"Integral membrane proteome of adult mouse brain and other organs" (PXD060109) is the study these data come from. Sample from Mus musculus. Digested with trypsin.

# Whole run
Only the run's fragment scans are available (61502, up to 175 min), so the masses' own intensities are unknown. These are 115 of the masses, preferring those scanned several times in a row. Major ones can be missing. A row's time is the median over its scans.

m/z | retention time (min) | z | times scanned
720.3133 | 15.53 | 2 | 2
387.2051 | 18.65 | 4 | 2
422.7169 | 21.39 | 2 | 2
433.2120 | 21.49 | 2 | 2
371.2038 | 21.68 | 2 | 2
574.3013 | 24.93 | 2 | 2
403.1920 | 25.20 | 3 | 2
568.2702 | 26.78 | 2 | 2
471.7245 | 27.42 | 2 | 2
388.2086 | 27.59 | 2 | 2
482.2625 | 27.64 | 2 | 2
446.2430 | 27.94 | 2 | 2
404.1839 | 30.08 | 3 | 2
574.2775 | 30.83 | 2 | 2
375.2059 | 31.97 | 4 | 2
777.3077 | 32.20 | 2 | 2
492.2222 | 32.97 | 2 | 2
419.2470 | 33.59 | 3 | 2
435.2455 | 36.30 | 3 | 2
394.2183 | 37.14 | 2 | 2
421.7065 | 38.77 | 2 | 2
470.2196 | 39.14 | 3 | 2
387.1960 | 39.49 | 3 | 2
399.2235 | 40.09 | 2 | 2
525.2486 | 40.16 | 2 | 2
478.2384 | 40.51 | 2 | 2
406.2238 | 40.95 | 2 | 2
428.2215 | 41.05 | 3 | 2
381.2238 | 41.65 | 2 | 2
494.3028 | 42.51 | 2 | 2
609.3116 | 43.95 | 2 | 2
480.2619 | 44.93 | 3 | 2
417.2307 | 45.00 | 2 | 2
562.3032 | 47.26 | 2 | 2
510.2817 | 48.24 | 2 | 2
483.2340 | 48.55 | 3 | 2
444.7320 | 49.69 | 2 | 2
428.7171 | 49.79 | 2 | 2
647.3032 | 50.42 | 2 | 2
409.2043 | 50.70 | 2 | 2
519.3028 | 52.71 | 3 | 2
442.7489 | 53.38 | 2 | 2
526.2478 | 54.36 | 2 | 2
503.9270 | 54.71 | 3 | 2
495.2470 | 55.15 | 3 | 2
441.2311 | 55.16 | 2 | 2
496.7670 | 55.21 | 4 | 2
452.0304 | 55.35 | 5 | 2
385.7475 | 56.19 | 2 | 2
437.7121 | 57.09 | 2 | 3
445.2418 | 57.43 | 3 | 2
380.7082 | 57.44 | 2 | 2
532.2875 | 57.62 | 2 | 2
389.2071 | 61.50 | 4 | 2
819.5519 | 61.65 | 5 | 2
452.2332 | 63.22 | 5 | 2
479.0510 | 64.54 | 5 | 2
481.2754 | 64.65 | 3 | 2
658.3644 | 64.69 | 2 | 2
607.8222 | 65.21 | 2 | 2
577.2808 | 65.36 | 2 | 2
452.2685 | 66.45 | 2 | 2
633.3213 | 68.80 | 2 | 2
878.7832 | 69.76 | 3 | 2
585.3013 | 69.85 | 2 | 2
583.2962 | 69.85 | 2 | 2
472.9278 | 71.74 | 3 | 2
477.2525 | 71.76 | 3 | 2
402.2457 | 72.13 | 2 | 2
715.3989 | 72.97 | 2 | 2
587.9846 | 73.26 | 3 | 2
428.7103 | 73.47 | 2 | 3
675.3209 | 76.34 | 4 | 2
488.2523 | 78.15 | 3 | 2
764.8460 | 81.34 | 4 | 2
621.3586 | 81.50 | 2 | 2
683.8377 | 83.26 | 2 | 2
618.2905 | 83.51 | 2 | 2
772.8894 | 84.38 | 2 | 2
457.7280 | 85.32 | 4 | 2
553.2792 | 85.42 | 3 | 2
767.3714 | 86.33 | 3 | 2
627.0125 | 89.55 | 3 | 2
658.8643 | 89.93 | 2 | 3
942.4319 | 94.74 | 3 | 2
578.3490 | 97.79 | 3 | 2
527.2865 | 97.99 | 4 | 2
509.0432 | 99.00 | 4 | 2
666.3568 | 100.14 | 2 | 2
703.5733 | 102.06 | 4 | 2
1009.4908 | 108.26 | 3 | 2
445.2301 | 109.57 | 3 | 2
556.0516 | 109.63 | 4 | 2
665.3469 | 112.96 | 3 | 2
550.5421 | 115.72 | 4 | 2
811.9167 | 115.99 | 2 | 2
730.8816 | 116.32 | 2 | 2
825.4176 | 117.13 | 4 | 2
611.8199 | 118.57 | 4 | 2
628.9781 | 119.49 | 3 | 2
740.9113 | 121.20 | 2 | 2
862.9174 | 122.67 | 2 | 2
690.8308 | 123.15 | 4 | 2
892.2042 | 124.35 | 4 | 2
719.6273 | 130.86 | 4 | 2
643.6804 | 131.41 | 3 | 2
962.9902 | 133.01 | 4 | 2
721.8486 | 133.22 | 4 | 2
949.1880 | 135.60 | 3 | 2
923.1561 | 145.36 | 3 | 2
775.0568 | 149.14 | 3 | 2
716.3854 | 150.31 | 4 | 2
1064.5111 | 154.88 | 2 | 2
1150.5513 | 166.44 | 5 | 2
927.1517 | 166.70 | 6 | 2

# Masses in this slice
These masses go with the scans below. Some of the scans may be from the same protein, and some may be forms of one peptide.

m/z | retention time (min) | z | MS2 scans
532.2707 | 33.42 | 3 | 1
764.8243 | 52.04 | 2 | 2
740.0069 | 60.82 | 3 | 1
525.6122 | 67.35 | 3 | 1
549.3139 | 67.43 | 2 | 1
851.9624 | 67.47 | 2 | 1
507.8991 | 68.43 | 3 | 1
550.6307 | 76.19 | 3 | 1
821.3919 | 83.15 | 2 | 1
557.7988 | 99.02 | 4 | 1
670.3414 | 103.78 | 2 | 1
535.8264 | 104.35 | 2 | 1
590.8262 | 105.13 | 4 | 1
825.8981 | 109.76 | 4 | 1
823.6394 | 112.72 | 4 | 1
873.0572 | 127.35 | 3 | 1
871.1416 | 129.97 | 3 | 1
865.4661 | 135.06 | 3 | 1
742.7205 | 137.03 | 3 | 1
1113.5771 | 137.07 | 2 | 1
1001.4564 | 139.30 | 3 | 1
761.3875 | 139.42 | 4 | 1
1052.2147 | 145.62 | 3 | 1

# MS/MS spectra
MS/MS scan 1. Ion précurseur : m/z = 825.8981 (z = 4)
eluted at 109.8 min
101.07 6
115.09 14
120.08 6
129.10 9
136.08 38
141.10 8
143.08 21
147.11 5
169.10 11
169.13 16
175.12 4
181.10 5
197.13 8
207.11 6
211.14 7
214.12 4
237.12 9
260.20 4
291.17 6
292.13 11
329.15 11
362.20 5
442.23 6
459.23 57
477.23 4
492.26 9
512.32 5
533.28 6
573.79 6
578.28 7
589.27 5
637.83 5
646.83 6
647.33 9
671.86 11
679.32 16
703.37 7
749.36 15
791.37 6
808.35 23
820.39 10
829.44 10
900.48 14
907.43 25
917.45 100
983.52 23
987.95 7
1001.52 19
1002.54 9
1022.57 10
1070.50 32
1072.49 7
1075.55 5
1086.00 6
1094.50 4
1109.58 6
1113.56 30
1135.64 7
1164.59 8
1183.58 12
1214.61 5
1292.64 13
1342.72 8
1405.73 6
Candidate peptides:
* AAADLM[+15.9949]AYC[+57.0215]EAHAKEDPLLTPVPASENPFR	0.90
Peak identities:
175.12 y1
533.28 y4
749.36 y6
820.39 y7
917.45 y8
459.23 y8++
1113.56 y10
1214.61 y11
143.08 b2
214.12 b3
329.15 b4
442.23 b5
589.27 b6
1094.50 b20++
1086.00 b20-NH3++
115.09 a2
141.10 int. PA-CO
169.10 int. PA
169.13 int. PV-CO
197.13 int. PV
211.14 int. PL
120.08 Imm-F
136.08 Imm-Y
Further peaks fit a co-eluting peptide: TLDRETIATYQLYVETTDASGK, 3+, precursor 825.75. Ions: y1 147.11, y3 291.17, y4 362.20, y5 477.23, y6 578.28, y7 679.32, b7 829.44, b8 900.48, y9 907.43, b9 1001.52, y10 1070.50, b10 1164.59, y11 1183.58, b11 1292.64, b12 1405.73

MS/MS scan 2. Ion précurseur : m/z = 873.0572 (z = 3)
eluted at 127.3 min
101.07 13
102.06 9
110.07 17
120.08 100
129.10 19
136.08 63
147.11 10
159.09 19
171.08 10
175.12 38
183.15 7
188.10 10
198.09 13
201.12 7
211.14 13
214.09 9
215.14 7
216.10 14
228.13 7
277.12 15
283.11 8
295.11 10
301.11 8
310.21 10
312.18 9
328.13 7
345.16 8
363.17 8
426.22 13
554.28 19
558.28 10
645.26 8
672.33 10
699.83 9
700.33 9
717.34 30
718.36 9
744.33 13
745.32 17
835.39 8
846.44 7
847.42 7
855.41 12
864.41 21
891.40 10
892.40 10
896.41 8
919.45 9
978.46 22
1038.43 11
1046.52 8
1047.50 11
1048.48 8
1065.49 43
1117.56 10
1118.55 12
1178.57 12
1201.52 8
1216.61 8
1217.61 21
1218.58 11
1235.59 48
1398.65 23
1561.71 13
Candidate peptides:
* QSFEGNVFM[+15.9949]YYGLSNFYQNHR	0.99
Peak identities:
175.12 y1
312.18 y2
426.22 y3
554.28 y4
717.34 y5
864.41 y6
978.46 y7
1065.49 y8
1178.57 y9
1235.59 y10
1398.65 y11
699.83 y11++
1561.71 y12
216.10 b2
363.17 b3
198.09 b2-H2O
345.16 b3-H2O
645.26 b6-H2O
744.33 b7-H2O
745.32 b7-NH3
891.40 b8-H2O
1038.43 b9-H2O
101.07 a1
188.10 a2
201.12 int. LS
277.12 int. FE
295.11 int. FM[+15.9949]
301.11 int. EGN
102.06 Imm-E
110.07 Imm-H
120.08 Imm-F
136.08 Imm-Y
700.33 y11++ isotope
892.40 b8-H2O isotope

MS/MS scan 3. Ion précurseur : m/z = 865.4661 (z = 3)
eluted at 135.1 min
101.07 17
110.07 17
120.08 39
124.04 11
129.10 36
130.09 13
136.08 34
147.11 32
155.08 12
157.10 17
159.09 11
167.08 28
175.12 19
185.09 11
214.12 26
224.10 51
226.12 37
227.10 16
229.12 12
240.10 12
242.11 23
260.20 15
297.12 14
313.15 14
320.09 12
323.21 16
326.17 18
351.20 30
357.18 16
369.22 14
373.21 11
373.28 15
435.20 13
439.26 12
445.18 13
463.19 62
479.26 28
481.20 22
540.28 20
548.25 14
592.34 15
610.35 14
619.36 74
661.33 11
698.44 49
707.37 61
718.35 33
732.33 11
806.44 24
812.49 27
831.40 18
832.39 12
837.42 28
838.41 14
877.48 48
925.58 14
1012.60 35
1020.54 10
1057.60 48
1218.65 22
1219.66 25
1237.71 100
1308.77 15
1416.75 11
Candidate peptides:
* [-17.0265]-QQGPSPPGVQLDVAPQSLNPEVLLK	0.99
Peak identities:
147.11 y1
260.20 y2
373.28 y3
698.44 y6
812.49 y7
925.58 y8
1012.60 y9
1237.71 y11
619.36 y11++
1057.60 y20++
240.10 b2
297.12 b3
481.20 b5
732.33 b8
831.40 b9
129.10 y1-H2O
130.09 y1-NH3
463.19 b5-H2O
224.10 int. GPS-H2O
242.11 int. GPS
313.15 int. PQS
326.17 int. PEV
351.20 int. PPGV
357.18 int. QLD
439.26 int. PEVL
479.26 int. PPGVQ
540.28 int. PQSLN
101.07 Imm-Q

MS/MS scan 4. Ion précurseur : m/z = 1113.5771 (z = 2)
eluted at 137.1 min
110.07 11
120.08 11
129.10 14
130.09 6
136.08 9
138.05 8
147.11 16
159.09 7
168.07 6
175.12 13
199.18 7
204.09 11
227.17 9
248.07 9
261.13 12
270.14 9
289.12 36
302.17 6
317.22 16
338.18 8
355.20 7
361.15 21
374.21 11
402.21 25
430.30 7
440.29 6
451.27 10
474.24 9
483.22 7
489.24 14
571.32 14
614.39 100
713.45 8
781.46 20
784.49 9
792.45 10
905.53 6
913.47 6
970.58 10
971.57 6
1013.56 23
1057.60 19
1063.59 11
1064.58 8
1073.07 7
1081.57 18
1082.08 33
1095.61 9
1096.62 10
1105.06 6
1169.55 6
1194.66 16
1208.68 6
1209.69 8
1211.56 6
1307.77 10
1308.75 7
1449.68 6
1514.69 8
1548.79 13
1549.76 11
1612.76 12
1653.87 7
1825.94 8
Candidate peptides:
* LLEYTDSNNIASLFLTAANR	0.90
Peak identities:
175.12 y1
792.45 y7
905.53 y8
1063.59 y10
227.17 b2
199.18 a2
1105.06 prec-NH3++
120.08 Imm-F
136.08 Imm-Y

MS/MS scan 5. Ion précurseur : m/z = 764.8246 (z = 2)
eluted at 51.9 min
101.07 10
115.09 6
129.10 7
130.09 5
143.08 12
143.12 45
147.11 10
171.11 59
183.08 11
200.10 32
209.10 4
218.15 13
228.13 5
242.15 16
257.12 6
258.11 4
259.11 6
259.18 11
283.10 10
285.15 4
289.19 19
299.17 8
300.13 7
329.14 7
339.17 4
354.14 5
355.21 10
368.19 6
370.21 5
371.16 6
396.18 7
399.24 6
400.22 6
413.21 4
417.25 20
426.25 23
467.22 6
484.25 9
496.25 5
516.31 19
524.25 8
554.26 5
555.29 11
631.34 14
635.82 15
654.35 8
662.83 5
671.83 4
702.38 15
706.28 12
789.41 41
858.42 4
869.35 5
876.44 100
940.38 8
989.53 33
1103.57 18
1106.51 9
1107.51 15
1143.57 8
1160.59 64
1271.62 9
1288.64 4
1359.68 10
Candidate peptides:
* AAADLM[+15.9949]AYC[+47.9847]EAHAK	0.40
Peak identities:
147.11 y1
218.15 y2
355.21 y3
426.25 y4
555.29 y5
706.28 y6
869.35 y7
940.38 y8
143.08 b2
329.14 b4
129.10 y1-H2O
130.09 y1-NH3
115.09 a2

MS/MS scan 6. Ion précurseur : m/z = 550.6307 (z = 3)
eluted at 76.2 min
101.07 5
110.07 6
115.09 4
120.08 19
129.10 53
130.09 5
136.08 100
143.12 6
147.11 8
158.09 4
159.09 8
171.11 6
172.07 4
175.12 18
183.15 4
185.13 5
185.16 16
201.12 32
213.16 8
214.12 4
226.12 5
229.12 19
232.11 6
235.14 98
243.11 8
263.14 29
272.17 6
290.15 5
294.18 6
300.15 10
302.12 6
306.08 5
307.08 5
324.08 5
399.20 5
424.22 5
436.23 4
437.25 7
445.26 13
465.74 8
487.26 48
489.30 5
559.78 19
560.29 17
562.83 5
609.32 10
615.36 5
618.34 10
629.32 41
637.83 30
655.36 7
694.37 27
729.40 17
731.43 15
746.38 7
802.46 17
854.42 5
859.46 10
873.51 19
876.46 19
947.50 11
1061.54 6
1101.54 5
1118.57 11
Candidate peptides:
* YVIGVGNAFNKPQSR	0.99
Peak identities:
175.12 y1
487.26 y4
615.36 y5
729.40 y6
876.46 y7
947.50 y8
1061.54 y9
1118.57 y10
559.78 y10++
609.32 y11++
637.83 y12++
694.37 y13++
263.14 b2
158.09 y1-NH3
465.74 y8-NH3++
1101.54 y10-NH3
629.32 y12-NH3++
235.14 a2
143.12 int. IG-CO
171.11 int. IG
172.07 int. GN
185.16 int. VI-CO
213.16 int. VI
214.12 int. GVG
226.12 int. PQ
243.11 int. GNA
101.07 Imm-Q
120.08 Imm-F
136.08 Imm-Y
Further peaks fit a co-eluting peptide: DLAALEDKVK, 2+, precursor 551.31. Ions: y1 147.11, b2 229.12, b3 300.15, y4 489.30, y5 618.34, y6 731.43, y7 802.46

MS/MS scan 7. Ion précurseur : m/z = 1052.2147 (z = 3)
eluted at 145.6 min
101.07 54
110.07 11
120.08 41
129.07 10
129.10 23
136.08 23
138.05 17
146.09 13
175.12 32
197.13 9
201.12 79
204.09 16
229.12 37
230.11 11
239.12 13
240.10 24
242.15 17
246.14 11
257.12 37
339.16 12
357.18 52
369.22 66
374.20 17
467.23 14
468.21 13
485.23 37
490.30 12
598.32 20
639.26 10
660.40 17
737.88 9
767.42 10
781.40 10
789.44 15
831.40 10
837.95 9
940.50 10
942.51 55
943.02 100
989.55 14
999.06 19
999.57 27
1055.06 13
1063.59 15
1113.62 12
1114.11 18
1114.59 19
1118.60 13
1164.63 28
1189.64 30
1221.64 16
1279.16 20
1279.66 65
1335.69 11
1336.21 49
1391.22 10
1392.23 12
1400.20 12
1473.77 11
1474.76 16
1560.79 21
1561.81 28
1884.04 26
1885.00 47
Candidate peptides:
* DLQQLDDTTQLPLLSHFAETVEGLTTIR	0.99
Peak identities:
175.12 y1
490.30 y4
660.40 y6
789.44 y7
989.55 y9
1118.60 y10
1189.64 y11
1473.77 y13
1560.79 y14
1884.04 y17
942.51 y17++
999.06 y18++
1113.62 y20++
1221.64 y22++
1279.16 y23++
1335.69 y24++
229.12 b2
357.18 b3
485.23 b4
598.32 b5
1391.22 y25-NH3++
339.16 b3-H2O
467.23 b4-H2O
468.21 b4-NH3
201.12 a2
230.11 int. TQ
242.15 int. LQ
257.12 int. QQ
101.07 Imm-Q
110.07 Imm-H
120.08 Imm-F
943.02 y17++ isotope
1474.76 y13 isotope

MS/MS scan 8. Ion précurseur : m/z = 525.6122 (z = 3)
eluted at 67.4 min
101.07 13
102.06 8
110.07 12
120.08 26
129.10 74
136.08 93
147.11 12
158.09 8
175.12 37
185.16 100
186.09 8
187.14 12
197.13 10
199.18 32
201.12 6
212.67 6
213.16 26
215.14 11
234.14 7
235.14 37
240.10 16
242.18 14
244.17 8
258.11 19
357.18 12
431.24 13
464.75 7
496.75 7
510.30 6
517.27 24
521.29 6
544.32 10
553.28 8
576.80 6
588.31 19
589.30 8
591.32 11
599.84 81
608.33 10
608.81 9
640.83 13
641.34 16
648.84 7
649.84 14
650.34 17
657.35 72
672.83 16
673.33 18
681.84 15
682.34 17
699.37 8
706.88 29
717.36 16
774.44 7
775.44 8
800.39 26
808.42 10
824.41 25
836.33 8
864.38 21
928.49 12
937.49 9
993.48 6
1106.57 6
Candidate peptides:
* LVEQLKM[+15.9949]EANIDR	0.99
Peak identities:
175.12 y1
517.27 y4
588.31 y5
717.36 y6
864.38 y7
496.75 y8++
553.28 y9++
681.84 y11++
213.16 b2
158.09 y1-NH3
800.39 y7-CH4SO
928.49 y8-CH4SO
464.75 y8-CH4SO++
521.29 y9-CH4SO++
608.81 y10-NH3++
649.84 y11-CH4SO++
672.83 y11-H2O++
673.33 y11-NH3++
185.16 a2
357.18 int. VEQ
101.07 Imm-Q
102.06 Imm-E
650.34 y11-CH4SO++ isotope
682.34 y11++ isotope

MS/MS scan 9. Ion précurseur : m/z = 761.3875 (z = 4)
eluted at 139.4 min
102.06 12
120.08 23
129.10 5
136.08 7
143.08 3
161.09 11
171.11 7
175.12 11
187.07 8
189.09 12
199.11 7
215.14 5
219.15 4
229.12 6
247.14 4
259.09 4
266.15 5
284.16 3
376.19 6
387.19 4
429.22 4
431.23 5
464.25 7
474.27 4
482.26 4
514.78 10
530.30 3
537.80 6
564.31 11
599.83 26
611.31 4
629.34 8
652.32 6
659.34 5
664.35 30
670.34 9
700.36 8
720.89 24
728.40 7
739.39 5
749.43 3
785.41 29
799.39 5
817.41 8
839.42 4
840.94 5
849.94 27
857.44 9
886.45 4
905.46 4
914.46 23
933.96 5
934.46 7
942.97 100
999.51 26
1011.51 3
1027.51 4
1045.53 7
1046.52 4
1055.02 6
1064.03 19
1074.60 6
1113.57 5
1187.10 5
Candidate peptides:
* TSPTPSVFVELGEEELEAVTARPEAVER	0.99
Peak identities:
175.12 y1
474.27 y4
700.36 y6
464.25 y8++
514.78 y9++
564.31 y10++
599.83 y11++
664.35 y12++
720.89 y13++
785.41 y14++
849.94 y15++
914.46 y16++
942.97 y17++
999.51 y18++
1064.03 y19++
1113.57 y20++
1187.10 y21++
189.09 b2
387.19 b4
670.34 b7
817.41 b8
1045.53 b10
1011.51 y9-NH3
840.94 y15-H2O++
905.46 y16-H2O++
933.96 y17-H2O++
934.46 y17-NH3++
1055.02 y19-H2O++
652.32 b7-H2O
799.39 b8-H2O
1027.51 b10-H2O
161.09 a2
171.11 int. LG
187.07 int. GE
199.11 int. PT
219.15 int. VF-CO
229.12 int. VE
247.14 int. VF
259.09 int. EE
266.15 int. PSV-H2O
284.16 int. PSV
376.19 int. FVE
431.23 int. PSVF
482.26 int. PTPSV
530.30 int. PSVFV
659.34 int. PSVFVE
102.06 Imm-E
120.08 Imm-F

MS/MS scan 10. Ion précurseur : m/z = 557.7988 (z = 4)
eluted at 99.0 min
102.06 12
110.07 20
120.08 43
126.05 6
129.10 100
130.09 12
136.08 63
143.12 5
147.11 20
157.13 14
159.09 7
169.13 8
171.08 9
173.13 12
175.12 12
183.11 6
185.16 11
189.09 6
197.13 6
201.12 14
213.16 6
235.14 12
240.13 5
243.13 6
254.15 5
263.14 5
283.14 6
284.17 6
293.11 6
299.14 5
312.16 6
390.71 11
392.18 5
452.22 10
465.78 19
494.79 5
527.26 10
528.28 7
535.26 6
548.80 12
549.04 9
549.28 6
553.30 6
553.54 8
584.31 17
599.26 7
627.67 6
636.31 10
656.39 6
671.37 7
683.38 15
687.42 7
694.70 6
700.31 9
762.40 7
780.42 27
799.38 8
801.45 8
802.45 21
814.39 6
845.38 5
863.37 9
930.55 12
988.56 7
Candidate peptides:
* ESLEEKFKDTIKPVNWHK	0.90
Peak identities:
147.11 y1
284.17 y2
683.38 y5
780.42 y6
390.71 y6++
671.37 y16+++
694.70 b17+++
129.10 y1-H2O
130.09 y1-NH3
312.16 b3-H2O
102.06 a1
189.09 a2
553.30 prec-H2O++++
553.54 prec-NH3++++
110.07 Imm-H
120.08 Imm-F
159.09 Imm-W

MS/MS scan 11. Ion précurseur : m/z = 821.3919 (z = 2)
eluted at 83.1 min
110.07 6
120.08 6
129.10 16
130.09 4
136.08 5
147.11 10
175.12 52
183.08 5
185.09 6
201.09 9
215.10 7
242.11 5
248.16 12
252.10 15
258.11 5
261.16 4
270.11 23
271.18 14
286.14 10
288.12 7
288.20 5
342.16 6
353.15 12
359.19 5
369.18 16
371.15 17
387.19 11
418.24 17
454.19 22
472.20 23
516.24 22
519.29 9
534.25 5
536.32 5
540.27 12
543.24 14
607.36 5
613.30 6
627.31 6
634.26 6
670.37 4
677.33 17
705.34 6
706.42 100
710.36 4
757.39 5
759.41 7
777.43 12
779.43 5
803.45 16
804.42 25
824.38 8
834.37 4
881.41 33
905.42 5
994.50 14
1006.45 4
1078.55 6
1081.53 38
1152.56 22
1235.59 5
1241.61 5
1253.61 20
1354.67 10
Candidate peptides:
* [+42.0106]-ASSTTASLGFHYETK	0.99
Peak identities:
147.11 y1
248.16 y2
540.27 y4
677.33 y5
881.41 y7
994.50 y8
1081.53 y9
1152.56 y10
1253.61 y11
627.31 y11++
1354.67 y12
201.09 b2
288.12 b3
129.10 y1-H2O
130.09 y1-NH3
359.19 y3-H2O
1235.59 y11-H2O
183.08 b2-H2O
270.11 b3-H2O
371.15 b4-H2O
472.20 b5-H2O
543.24 b6-H2O
342.16 int. GFH
110.07 Imm-H
120.08 Imm-F
136.08 Imm-Y

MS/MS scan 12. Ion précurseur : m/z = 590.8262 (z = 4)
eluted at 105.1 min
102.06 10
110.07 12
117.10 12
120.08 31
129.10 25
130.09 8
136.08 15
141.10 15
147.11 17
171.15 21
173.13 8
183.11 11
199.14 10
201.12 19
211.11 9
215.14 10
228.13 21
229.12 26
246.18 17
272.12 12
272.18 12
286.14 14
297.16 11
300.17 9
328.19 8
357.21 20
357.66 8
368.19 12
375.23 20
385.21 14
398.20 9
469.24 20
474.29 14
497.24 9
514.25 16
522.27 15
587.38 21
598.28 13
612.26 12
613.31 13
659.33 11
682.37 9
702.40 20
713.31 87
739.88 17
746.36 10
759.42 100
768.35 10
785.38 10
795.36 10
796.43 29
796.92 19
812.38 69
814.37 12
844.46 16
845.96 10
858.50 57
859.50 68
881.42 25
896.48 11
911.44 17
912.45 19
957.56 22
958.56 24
Candidate peptides:
* VQVELTVLDYDKLGKNEAIGR	0.90
Peak identities:
659.33 y6
844.46 y8
957.56 y9
682.37 y12++
739.88 y13++
796.43 y14++
845.96 y15++
896.48 y16++
228.13 b2
211.11 b2-NH3
102.06 Imm-E
136.08 Imm-Y
958.56 y9 isotope

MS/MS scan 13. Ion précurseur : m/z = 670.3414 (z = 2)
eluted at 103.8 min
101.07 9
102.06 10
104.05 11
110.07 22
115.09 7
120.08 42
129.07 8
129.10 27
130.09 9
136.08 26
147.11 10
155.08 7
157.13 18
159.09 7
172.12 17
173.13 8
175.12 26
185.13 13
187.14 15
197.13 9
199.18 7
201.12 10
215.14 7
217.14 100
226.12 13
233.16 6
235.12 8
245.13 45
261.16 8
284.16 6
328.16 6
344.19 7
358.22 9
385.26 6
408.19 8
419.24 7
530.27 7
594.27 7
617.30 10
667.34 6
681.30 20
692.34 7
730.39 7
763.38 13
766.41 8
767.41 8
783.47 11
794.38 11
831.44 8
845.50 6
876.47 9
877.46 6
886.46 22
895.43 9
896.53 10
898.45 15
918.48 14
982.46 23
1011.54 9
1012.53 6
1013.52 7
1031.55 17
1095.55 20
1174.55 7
Candidate peptides:
* MILSTISWM[+15.9949]GGK	0.99
Peak identities:
147.11 y1
261.16 y3
408.19 y4
594.27 y5
681.30 y6
794.38 y7
895.43 y8
982.46 y9
1095.55 y10
245.13 b2
358.22 b3
129.10 y1-H2O
130.09 y1-NH3
344.19 y4-CH4SO
530.27 y5-CH4SO
617.30 y6-CH4SO
730.39 y7-CH4SO
831.44 y8-CH4SO
1031.55 y10-CH4SO
217.14 a2
104.05 Imm-M
159.09 Imm-W

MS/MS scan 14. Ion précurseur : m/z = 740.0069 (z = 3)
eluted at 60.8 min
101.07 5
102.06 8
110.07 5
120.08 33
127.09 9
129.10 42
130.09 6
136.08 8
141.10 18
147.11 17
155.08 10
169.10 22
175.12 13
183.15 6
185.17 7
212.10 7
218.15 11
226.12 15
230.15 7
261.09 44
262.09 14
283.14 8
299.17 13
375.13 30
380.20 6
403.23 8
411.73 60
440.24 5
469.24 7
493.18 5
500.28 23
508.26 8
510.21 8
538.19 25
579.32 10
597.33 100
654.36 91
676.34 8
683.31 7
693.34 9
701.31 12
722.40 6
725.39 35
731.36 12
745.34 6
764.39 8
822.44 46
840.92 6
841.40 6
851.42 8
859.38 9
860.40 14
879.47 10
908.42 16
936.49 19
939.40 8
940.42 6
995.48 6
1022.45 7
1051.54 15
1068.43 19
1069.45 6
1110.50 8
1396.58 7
Candidate peptides:
* [+42.0106]-AM[+15.9949]NYSAKDEVDGGPAGPPGGAAK	0.99
Peak identities:
147.11 y1
218.15 y2
403.23 y5
500.28 y6
597.33 y7
299.17 y7++
654.36 y8
725.39 y9
822.44 y10
411.73 y10++
879.47 y11
440.24 y11++
936.49 y12
840.92 y19++
261.09 b2
375.13 b3
538.19 b4
1068.43 b9
1396.58 b13
129.10 y1-H2O
130.09 y1-NH3
127.09 int. GP-CO
141.10 int. PA-CO
155.08 int. GP
169.10 int. PA
212.10 int. GGP
226.12 int. GPA
262.09 int. M[+15.9949]N
283.14 int. GGPA
380.20 int. PPGGA
102.06 Imm-E
136.08 Imm-Y

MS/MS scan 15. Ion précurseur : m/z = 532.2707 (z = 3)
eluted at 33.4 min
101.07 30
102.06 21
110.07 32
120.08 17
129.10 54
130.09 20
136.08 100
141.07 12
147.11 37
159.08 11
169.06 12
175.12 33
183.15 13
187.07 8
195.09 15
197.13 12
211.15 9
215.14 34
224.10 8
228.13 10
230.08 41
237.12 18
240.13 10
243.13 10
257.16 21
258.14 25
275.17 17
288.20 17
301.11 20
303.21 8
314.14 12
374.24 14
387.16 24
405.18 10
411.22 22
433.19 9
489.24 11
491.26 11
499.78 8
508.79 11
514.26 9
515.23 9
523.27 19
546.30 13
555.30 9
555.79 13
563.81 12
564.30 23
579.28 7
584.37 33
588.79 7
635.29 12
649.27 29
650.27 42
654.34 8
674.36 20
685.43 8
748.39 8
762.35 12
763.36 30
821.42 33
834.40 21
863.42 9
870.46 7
Candidate peptides:
* EGTYQGHHTPIVQK	0.99
Peak identities:
147.11 y1
275.17 y2
374.24 y3
584.37 y5
685.43 y6
508.79 y9++
654.34 y11++
187.07 b2
387.16 b7++
129.10 y1-H2O
130.09 y1-NH3
257.16 y2-H2O
258.14 y2-NH3
499.78 y9-H2O++
563.81 y10-H2O++
564.30 y10-NH3++
169.06 b2-H2O
102.06 a1
159.08 a2
101.07 Imm-Q
110.07 Imm-H
136.08 Imm-Y
Further peaks fit a co-eluting peptide: DNALC[+57.0215]ENAR, 2+, precursor 531.74. Ions: y1 175.12, b2 230.08, b3 301.11, y4 489.24, y5 649.27, y6 762.35

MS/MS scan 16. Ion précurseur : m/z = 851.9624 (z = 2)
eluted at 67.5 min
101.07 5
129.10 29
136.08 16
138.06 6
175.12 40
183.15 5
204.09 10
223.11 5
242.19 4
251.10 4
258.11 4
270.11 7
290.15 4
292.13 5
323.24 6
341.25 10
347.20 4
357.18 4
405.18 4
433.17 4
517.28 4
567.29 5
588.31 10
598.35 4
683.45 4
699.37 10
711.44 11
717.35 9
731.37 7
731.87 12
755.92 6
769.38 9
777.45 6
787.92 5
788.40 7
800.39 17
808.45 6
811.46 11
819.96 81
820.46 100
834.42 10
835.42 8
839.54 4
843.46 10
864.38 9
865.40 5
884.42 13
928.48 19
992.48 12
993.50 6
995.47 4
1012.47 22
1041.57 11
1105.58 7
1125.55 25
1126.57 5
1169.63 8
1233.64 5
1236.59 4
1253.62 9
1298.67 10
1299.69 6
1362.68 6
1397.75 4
Compared with scan 8, this peptide measures about 128.10 Da heavier. Shared peaks include scan 8's y1, y4, y5, y6 and y7. Moved by the same mass: that scan's b2 to 341.25 (b3 here).
Candidate peptides:
* KLVEQLKM[+15.9949]EANIDR	0.99
Peak identities:
175.12 y1
290.15 y2
517.28 y4
588.31 y5
717.35 y6
864.38 y7
992.48 y8
1105.58 y9
1233.64 y10
1362.68 y11
731.37 y12++
787.92 y13++
242.19 b2
341.25 b3
598.35 b5
711.44 b6
839.54 b7
800.39 y7-CH4SO
928.48 y8-CH4SO
1041.57 y9-CH4SO
1298.67 y11-CH4SO
755.92 y13-CH4SO++
323.24 b3-H2O
1169.63 b10-NH3
683.45 a6
819.96 prec-CH4SO++
843.46 prec-NH3++
357.18 int. VEQ
101.07 Imm-Q
731.87 y12++ isotope
820.46 prec-CH4SO++ isotope
Further peaks fit a co-eluting peptide: EASYQLQDTTGYTAR, 2+, precursor 852.40. Ions: y3 347.20, y5 567.29, y7 769.38, y8 884.42, y9 1012.47, y10 1125.55, y11 1253.62

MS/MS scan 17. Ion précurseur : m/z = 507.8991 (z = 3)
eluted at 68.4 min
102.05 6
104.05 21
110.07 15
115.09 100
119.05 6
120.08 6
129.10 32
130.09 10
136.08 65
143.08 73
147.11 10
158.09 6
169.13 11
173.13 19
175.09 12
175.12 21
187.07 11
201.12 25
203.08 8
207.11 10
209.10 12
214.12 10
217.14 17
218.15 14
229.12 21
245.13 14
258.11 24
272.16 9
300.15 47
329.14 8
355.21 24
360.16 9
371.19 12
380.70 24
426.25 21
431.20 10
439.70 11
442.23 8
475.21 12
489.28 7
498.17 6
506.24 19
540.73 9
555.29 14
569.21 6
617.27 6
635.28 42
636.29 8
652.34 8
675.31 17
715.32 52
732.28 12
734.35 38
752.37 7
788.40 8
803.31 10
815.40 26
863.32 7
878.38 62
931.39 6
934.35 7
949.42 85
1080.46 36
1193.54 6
Against scan 1, this peptide measures about 1778.89 Da lighter. Recurring here: scan 1's b2, b3, b4 and b5.
Candidate peptides:
* AAADLMAYC[+57.0215]EAHAK	0.99
Peak identities:
147.11 y1
218.15 y2
355.21 y3
426.25 y4
555.29 y5
715.32 y6
878.38 y7
439.70 y7++
949.42 y8
475.21 y8++
1080.46 y9
540.73 y9++
1193.54 y10
143.08 b2
214.12 b3
329.14 b4
442.23 b5
129.10 y1-H2O
130.09 y1-NH3
201.12 y2-NH3
115.09 a2
175.09 int. MA-CO
187.07 int. AD
203.08 int. MA
209.10 int. AH
217.14 int. LM-CO
229.12 int. DL
245.13 int. LM
258.11 int. AAD
300.15 int. ADL
360.16 int. DLM
371.19 int. AADL
431.20 int. ADLM
498.17 int. C[+57.0215]EAH
102.05 Imm-E
104.05 Imm-M
110.07 Imm-H
136.08 Imm-Y
Further peaks fit a co-eluting peptide: VKEGM[+15.9949]NIVEAMER, 3+, precursor 507.92. Ions: y1 175.12, y4 506.24, y5 635.28, b6 675.31, y6 734.35, b7 788.40

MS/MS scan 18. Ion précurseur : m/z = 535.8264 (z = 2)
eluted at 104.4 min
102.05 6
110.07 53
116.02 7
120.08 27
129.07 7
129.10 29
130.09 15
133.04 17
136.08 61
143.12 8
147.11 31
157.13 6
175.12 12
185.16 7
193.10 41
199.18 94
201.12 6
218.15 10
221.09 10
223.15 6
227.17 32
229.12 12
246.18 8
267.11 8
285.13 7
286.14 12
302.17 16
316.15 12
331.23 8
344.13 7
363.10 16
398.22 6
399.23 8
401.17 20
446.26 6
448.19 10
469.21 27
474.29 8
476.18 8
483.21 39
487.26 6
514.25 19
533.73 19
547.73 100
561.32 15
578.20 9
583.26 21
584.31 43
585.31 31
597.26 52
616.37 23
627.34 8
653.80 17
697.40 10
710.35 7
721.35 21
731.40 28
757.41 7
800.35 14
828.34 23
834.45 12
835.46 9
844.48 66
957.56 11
Candidate peptides:
* IIIDGIDIAK	0.99
Peak identities:
147.11 y1
218.15 y2
331.23 y3
446.26 y4
616.37 y6
731.40 y7
844.48 y8
957.56 y9
227.17 b2
129.10 y1-H2O
130.09 y1-NH3
201.12 y2-NH3
199.18 a2
286.14 int. IDG
399.23 int. IIDG
401.17 int. DGID

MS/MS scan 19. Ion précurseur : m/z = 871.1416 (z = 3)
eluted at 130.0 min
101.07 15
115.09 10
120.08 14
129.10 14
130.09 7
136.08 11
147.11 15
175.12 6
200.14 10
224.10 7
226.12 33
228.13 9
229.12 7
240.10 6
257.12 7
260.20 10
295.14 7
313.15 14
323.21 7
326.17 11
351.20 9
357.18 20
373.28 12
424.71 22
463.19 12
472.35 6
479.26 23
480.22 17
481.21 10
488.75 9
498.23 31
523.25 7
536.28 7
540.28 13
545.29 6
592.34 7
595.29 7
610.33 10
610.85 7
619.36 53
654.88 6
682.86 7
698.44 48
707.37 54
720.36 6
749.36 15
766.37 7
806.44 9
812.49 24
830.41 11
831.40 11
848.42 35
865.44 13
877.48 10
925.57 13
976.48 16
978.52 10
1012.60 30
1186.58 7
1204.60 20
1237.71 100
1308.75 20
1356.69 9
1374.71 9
Compared with scan 3, this peptide measures about 17.03 Da heavier. Recurring here: that scan's y2, y3, y6, y7, y8, y9, y11 and y11++. Shifted by that mass: scan 3's b2 to 257.12, b5 to 498.23, b8 to 749.36, b9 to 848.42.
Candidate peptides:
* QQGPSPPGVQLDVAPQSLNPEVLLK	0.99
Peak identities:
147.11 y1
260.20 y2
373.28 y3
472.35 y4
698.44 y6
812.49 y7
925.57 y8
1012.60 y9
1237.71 y11
619.36 y11++
1308.75 y12
654.88 y12++
257.12 b2
498.23 b5
595.29 b6
749.36 b8
848.42 b9
976.48 b10
1204.60 b12
1374.71 b14
129.10 y1-H2O
130.09 y1-NH3
610.85 y11-NH3++
240.10 b2-NH3
480.22 b5-H2O
481.21 b5-NH3
830.41 b9-H2O
831.40 b9-NH3
1186.58 b12-H2O
1356.69 b14-H2O
101.07 a1
200.14 int. VQ-CO
226.12 int. PQ
228.13 int. VQ
229.12 int. LD
295.14 int. PQS-H2O
313.15 int. PQS
326.17 int. PEV
351.20 int. PPGV
357.18 int. QLD
479.26 int. PPGVQ
540.28 int. PQSLN

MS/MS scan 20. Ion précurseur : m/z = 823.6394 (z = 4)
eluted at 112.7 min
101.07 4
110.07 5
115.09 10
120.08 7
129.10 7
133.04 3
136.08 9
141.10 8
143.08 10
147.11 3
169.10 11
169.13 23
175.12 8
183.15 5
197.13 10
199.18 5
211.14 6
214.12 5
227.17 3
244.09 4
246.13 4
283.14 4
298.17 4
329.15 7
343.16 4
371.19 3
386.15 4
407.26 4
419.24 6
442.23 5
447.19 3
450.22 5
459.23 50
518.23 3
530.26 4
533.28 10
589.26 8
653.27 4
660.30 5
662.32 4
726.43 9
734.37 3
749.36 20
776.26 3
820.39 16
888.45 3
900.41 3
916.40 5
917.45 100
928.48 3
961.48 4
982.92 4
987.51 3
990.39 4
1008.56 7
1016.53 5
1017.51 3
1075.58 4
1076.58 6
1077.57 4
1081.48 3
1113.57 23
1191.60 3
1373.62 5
Relative to scan 1, this peptide measures about 9.03 Da lighter. Recurring here: that scan's b6, y1, y4, y6, y7, y8, y8++ and y10.
Candidate peptides:
* AAADLM[+15.9949]AYC[+47.9847]EAHAKEDPLLTPVPASENPFR	0.70
Peak identities:
175.12 y1
419.24 y3
533.28 y4
662.32 y5
749.36 y6
820.39 y7
917.45 y8
459.23 y8++
1113.57 y10
143.08 b2
214.12 b3
329.15 b4
442.23 b5
589.26 b6
660.30 b7
982.92 b18++
900.41 y8-NH3
450.22 y8-H2O++
115.09 a2
141.10 int. PA-CO
169.10 int. PA
169.13 int. PV-CO
183.15 int. PL-CO
197.13 int. PV
199.18 int. LL-CO
211.14 int. PL
227.17 int. LL
244.09 int. EN
298.17 int. TPV
371.19 int. AADL
447.19 int. ADLM[+15.9949]
110.07 Imm-H
120.08 Imm-F
136.08 Imm-Y

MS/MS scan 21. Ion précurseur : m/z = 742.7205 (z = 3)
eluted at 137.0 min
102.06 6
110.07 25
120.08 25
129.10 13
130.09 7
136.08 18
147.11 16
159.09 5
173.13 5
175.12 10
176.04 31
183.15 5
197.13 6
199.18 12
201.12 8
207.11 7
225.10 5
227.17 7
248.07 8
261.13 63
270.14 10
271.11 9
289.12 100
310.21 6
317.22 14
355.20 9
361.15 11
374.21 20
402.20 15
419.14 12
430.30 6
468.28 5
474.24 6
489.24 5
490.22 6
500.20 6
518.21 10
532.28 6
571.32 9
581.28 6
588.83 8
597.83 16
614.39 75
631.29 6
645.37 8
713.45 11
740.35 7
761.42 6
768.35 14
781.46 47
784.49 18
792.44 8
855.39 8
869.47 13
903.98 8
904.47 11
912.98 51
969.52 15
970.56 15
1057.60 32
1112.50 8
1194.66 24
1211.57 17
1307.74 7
Same neutral mass as scan 4, at another charge and at about the same time. Recurring here: scan 4's b2, y1 and y7.
Candidate peptides:
* LLEYTDSNNIASLFLTAANR	0.90
Peak identities:
175.12 y1
532.28 y5
645.37 y6
792.44 y7
588.83 y11++
227.17 b2
199.18 a2
102.06 Imm-E
120.08 Imm-F
136.08 Imm-Y

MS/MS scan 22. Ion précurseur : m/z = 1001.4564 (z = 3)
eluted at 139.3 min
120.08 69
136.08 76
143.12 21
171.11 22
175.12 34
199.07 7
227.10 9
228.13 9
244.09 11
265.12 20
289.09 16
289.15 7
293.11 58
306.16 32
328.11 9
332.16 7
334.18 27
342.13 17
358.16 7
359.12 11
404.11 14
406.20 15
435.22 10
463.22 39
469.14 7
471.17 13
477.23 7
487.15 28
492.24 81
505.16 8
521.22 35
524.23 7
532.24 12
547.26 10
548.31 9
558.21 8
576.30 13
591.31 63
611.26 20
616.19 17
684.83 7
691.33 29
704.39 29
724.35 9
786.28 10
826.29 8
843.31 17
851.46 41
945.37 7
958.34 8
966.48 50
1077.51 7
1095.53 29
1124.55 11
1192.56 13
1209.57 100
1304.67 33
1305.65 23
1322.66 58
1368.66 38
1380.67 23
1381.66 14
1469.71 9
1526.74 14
Candidate peptides:
* AVYELDPEDESNNGFINEDFIVWMR	0.99
Peak identities:
175.12 y1
306.16 y2
492.24 y3
591.31 y4
704.39 y5
851.46 y6
966.48 y7
1095.53 y8
1209.57 y9
1322.66 y10
1469.71 y11
1526.74 y12
171.11 b2
334.18 b3
463.22 b4
576.30 b5
691.33 b6
1077.51 y8-H2O
143.12 a2
435.22 a4
548.31 a5
227.10 int. PE
228.13 int. IN
244.09 int. NE
265.12 int. YE-CO
293.11 int. YE
342.13 int. DPE
358.16 int. ELD
359.12 int. NED
406.20 int. YEL
471.17 int. PEDE
521.22 int. YELD
558.21 int. PEDES
120.08 Imm-F
136.08 Imm-Y

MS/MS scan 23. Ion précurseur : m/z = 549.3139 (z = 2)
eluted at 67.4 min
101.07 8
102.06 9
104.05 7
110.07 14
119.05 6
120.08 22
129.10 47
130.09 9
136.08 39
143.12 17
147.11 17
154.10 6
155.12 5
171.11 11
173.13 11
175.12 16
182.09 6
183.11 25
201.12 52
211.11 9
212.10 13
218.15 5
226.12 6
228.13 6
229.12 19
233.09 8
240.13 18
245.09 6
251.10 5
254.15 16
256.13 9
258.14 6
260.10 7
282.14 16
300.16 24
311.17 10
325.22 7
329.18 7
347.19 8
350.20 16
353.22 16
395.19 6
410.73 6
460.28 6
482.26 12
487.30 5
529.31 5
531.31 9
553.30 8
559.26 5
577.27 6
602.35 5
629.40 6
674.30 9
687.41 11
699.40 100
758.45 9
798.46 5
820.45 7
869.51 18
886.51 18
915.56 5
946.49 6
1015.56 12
Candidate peptides:
* EVAVPAAIEAK	0.99
Peak identities:
147.11 y1
218.15 y2
347.19 y3
460.28 y4
531.31 y5
602.35 y6
699.40 y7
350.20 y7++
798.46 y8
869.51 y9
229.12 b2
300.16 b3
129.10 y1-H2O
130.09 y1-NH3
329.18 y3-H2O
211.11 b2-H2O
282.14 b3-H2O
102.06 a1
201.12 a2
240.13 int. PAA
353.22 int. PAAI
482.26 int. PAAIE

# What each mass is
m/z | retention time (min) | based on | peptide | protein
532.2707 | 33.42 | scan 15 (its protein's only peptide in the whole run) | EGTYQGHHTPIVQK | mt-Co3 (rests on one peptide)
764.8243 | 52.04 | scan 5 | AAADLM[+15.9949]AYC[+47.9847]EAHAK (only a guess) | Gng2, if the peptide is right
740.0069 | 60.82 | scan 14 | [+42.0106]-AM[+15.9949]NYSAKDEVDGGPAGPPGGAAK | Tmem30a
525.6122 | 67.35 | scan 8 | LVEQLKM[+15.9949]EANIDR | Gng2
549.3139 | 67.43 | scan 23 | EVAVPAAIEAK | Lrfn1
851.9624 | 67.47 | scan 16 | KLVEQLKM[+15.9949]EANIDR | Gng2
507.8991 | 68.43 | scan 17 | AAADLMAYC[+57.0215]EAHAK | Gng2
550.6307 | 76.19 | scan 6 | YVIGVGNAFNKPQSR | Itgam
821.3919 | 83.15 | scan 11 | [+42.0106]-ASSTTASLGFHYETK | Bcl2l13
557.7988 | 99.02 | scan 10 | ESLEEKFKDTIKPVNWHK | Tmem30a
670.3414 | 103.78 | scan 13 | MILSTISWM[+15.9949]GGK | Tmem30a
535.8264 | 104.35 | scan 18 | IIIDGIDIAK | Abcc8
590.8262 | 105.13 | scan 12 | VQVELTVLDYDKLGKNEAIGR | Syt5
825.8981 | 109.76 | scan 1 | AAADLM[+15.9949]AYC[+57.0215]EAHAKEDPLLTPVPASENPFR | Gng2
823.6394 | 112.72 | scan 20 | AAADLM[+15.9949]AYC[+47.9847]EAHAKEDPLLTPVPASENPFR (uncertain) | Gng2, if the peptide is right
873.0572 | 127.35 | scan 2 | QSFEGNVFM[+15.9949]YYGLSNFYQNHR | Tmem30a
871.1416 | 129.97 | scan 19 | QQGPSPPGVQLDVAPQSLNPEVLLK | Bcl2l13
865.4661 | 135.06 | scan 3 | [-17.0265]-QQGPSPPGVQLDVAPQSLNPEVLLK | Bcl2l13
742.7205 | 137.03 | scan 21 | LLEYTDSNNIASLFLTAANR | Abcc8
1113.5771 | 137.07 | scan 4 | LLEYTDSNNIASLFLTAANR | Abcc8
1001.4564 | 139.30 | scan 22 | AVYELDPEDESNNGFINEDFIVWMR | Tmem30a
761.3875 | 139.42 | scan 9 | TSPTPSVFVELGEEELEAVTARPEAVER | Bcl2l13
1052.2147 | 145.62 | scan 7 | DLQQLDDTTQLPLLSHFAETVEGLTTIR | Abcc8

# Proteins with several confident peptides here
- Scans 1, 8, 16 and 17: 4 peptides of Guanine nucleotide-binding protein G(I)/G(S)/G(O) subunit gamma-2 (Gng2, P63213). These scans cover residues 14-27 and 33-62 of its 71 residues. Scans 5 and 20 may belong here too.
- Scans 2, 10, 13, 14 and 22: 5 peptides of Cell cycle control protein 50A (Tmem30a, Q8VEK0). These scans cover residues 2-24, 112-132, 223-265 and 313-324 of its 364 residues.
- Scans 3, 9, 11 and 19: 3 peptides of Bcl-2-like protein 13 (Bcl2l13, P59017). These scans cover residues 2-16, 31-55 and 342-369 of its 434 residues.
- Scans 4, 7, 18 and 21: 3 peptides of ATP-binding cassette sub-family C member 8 (Abcc8, B2RUS7). These scans cover residues 1194-1221, 1233-1252 and 1409-1418 of its 1588 residues.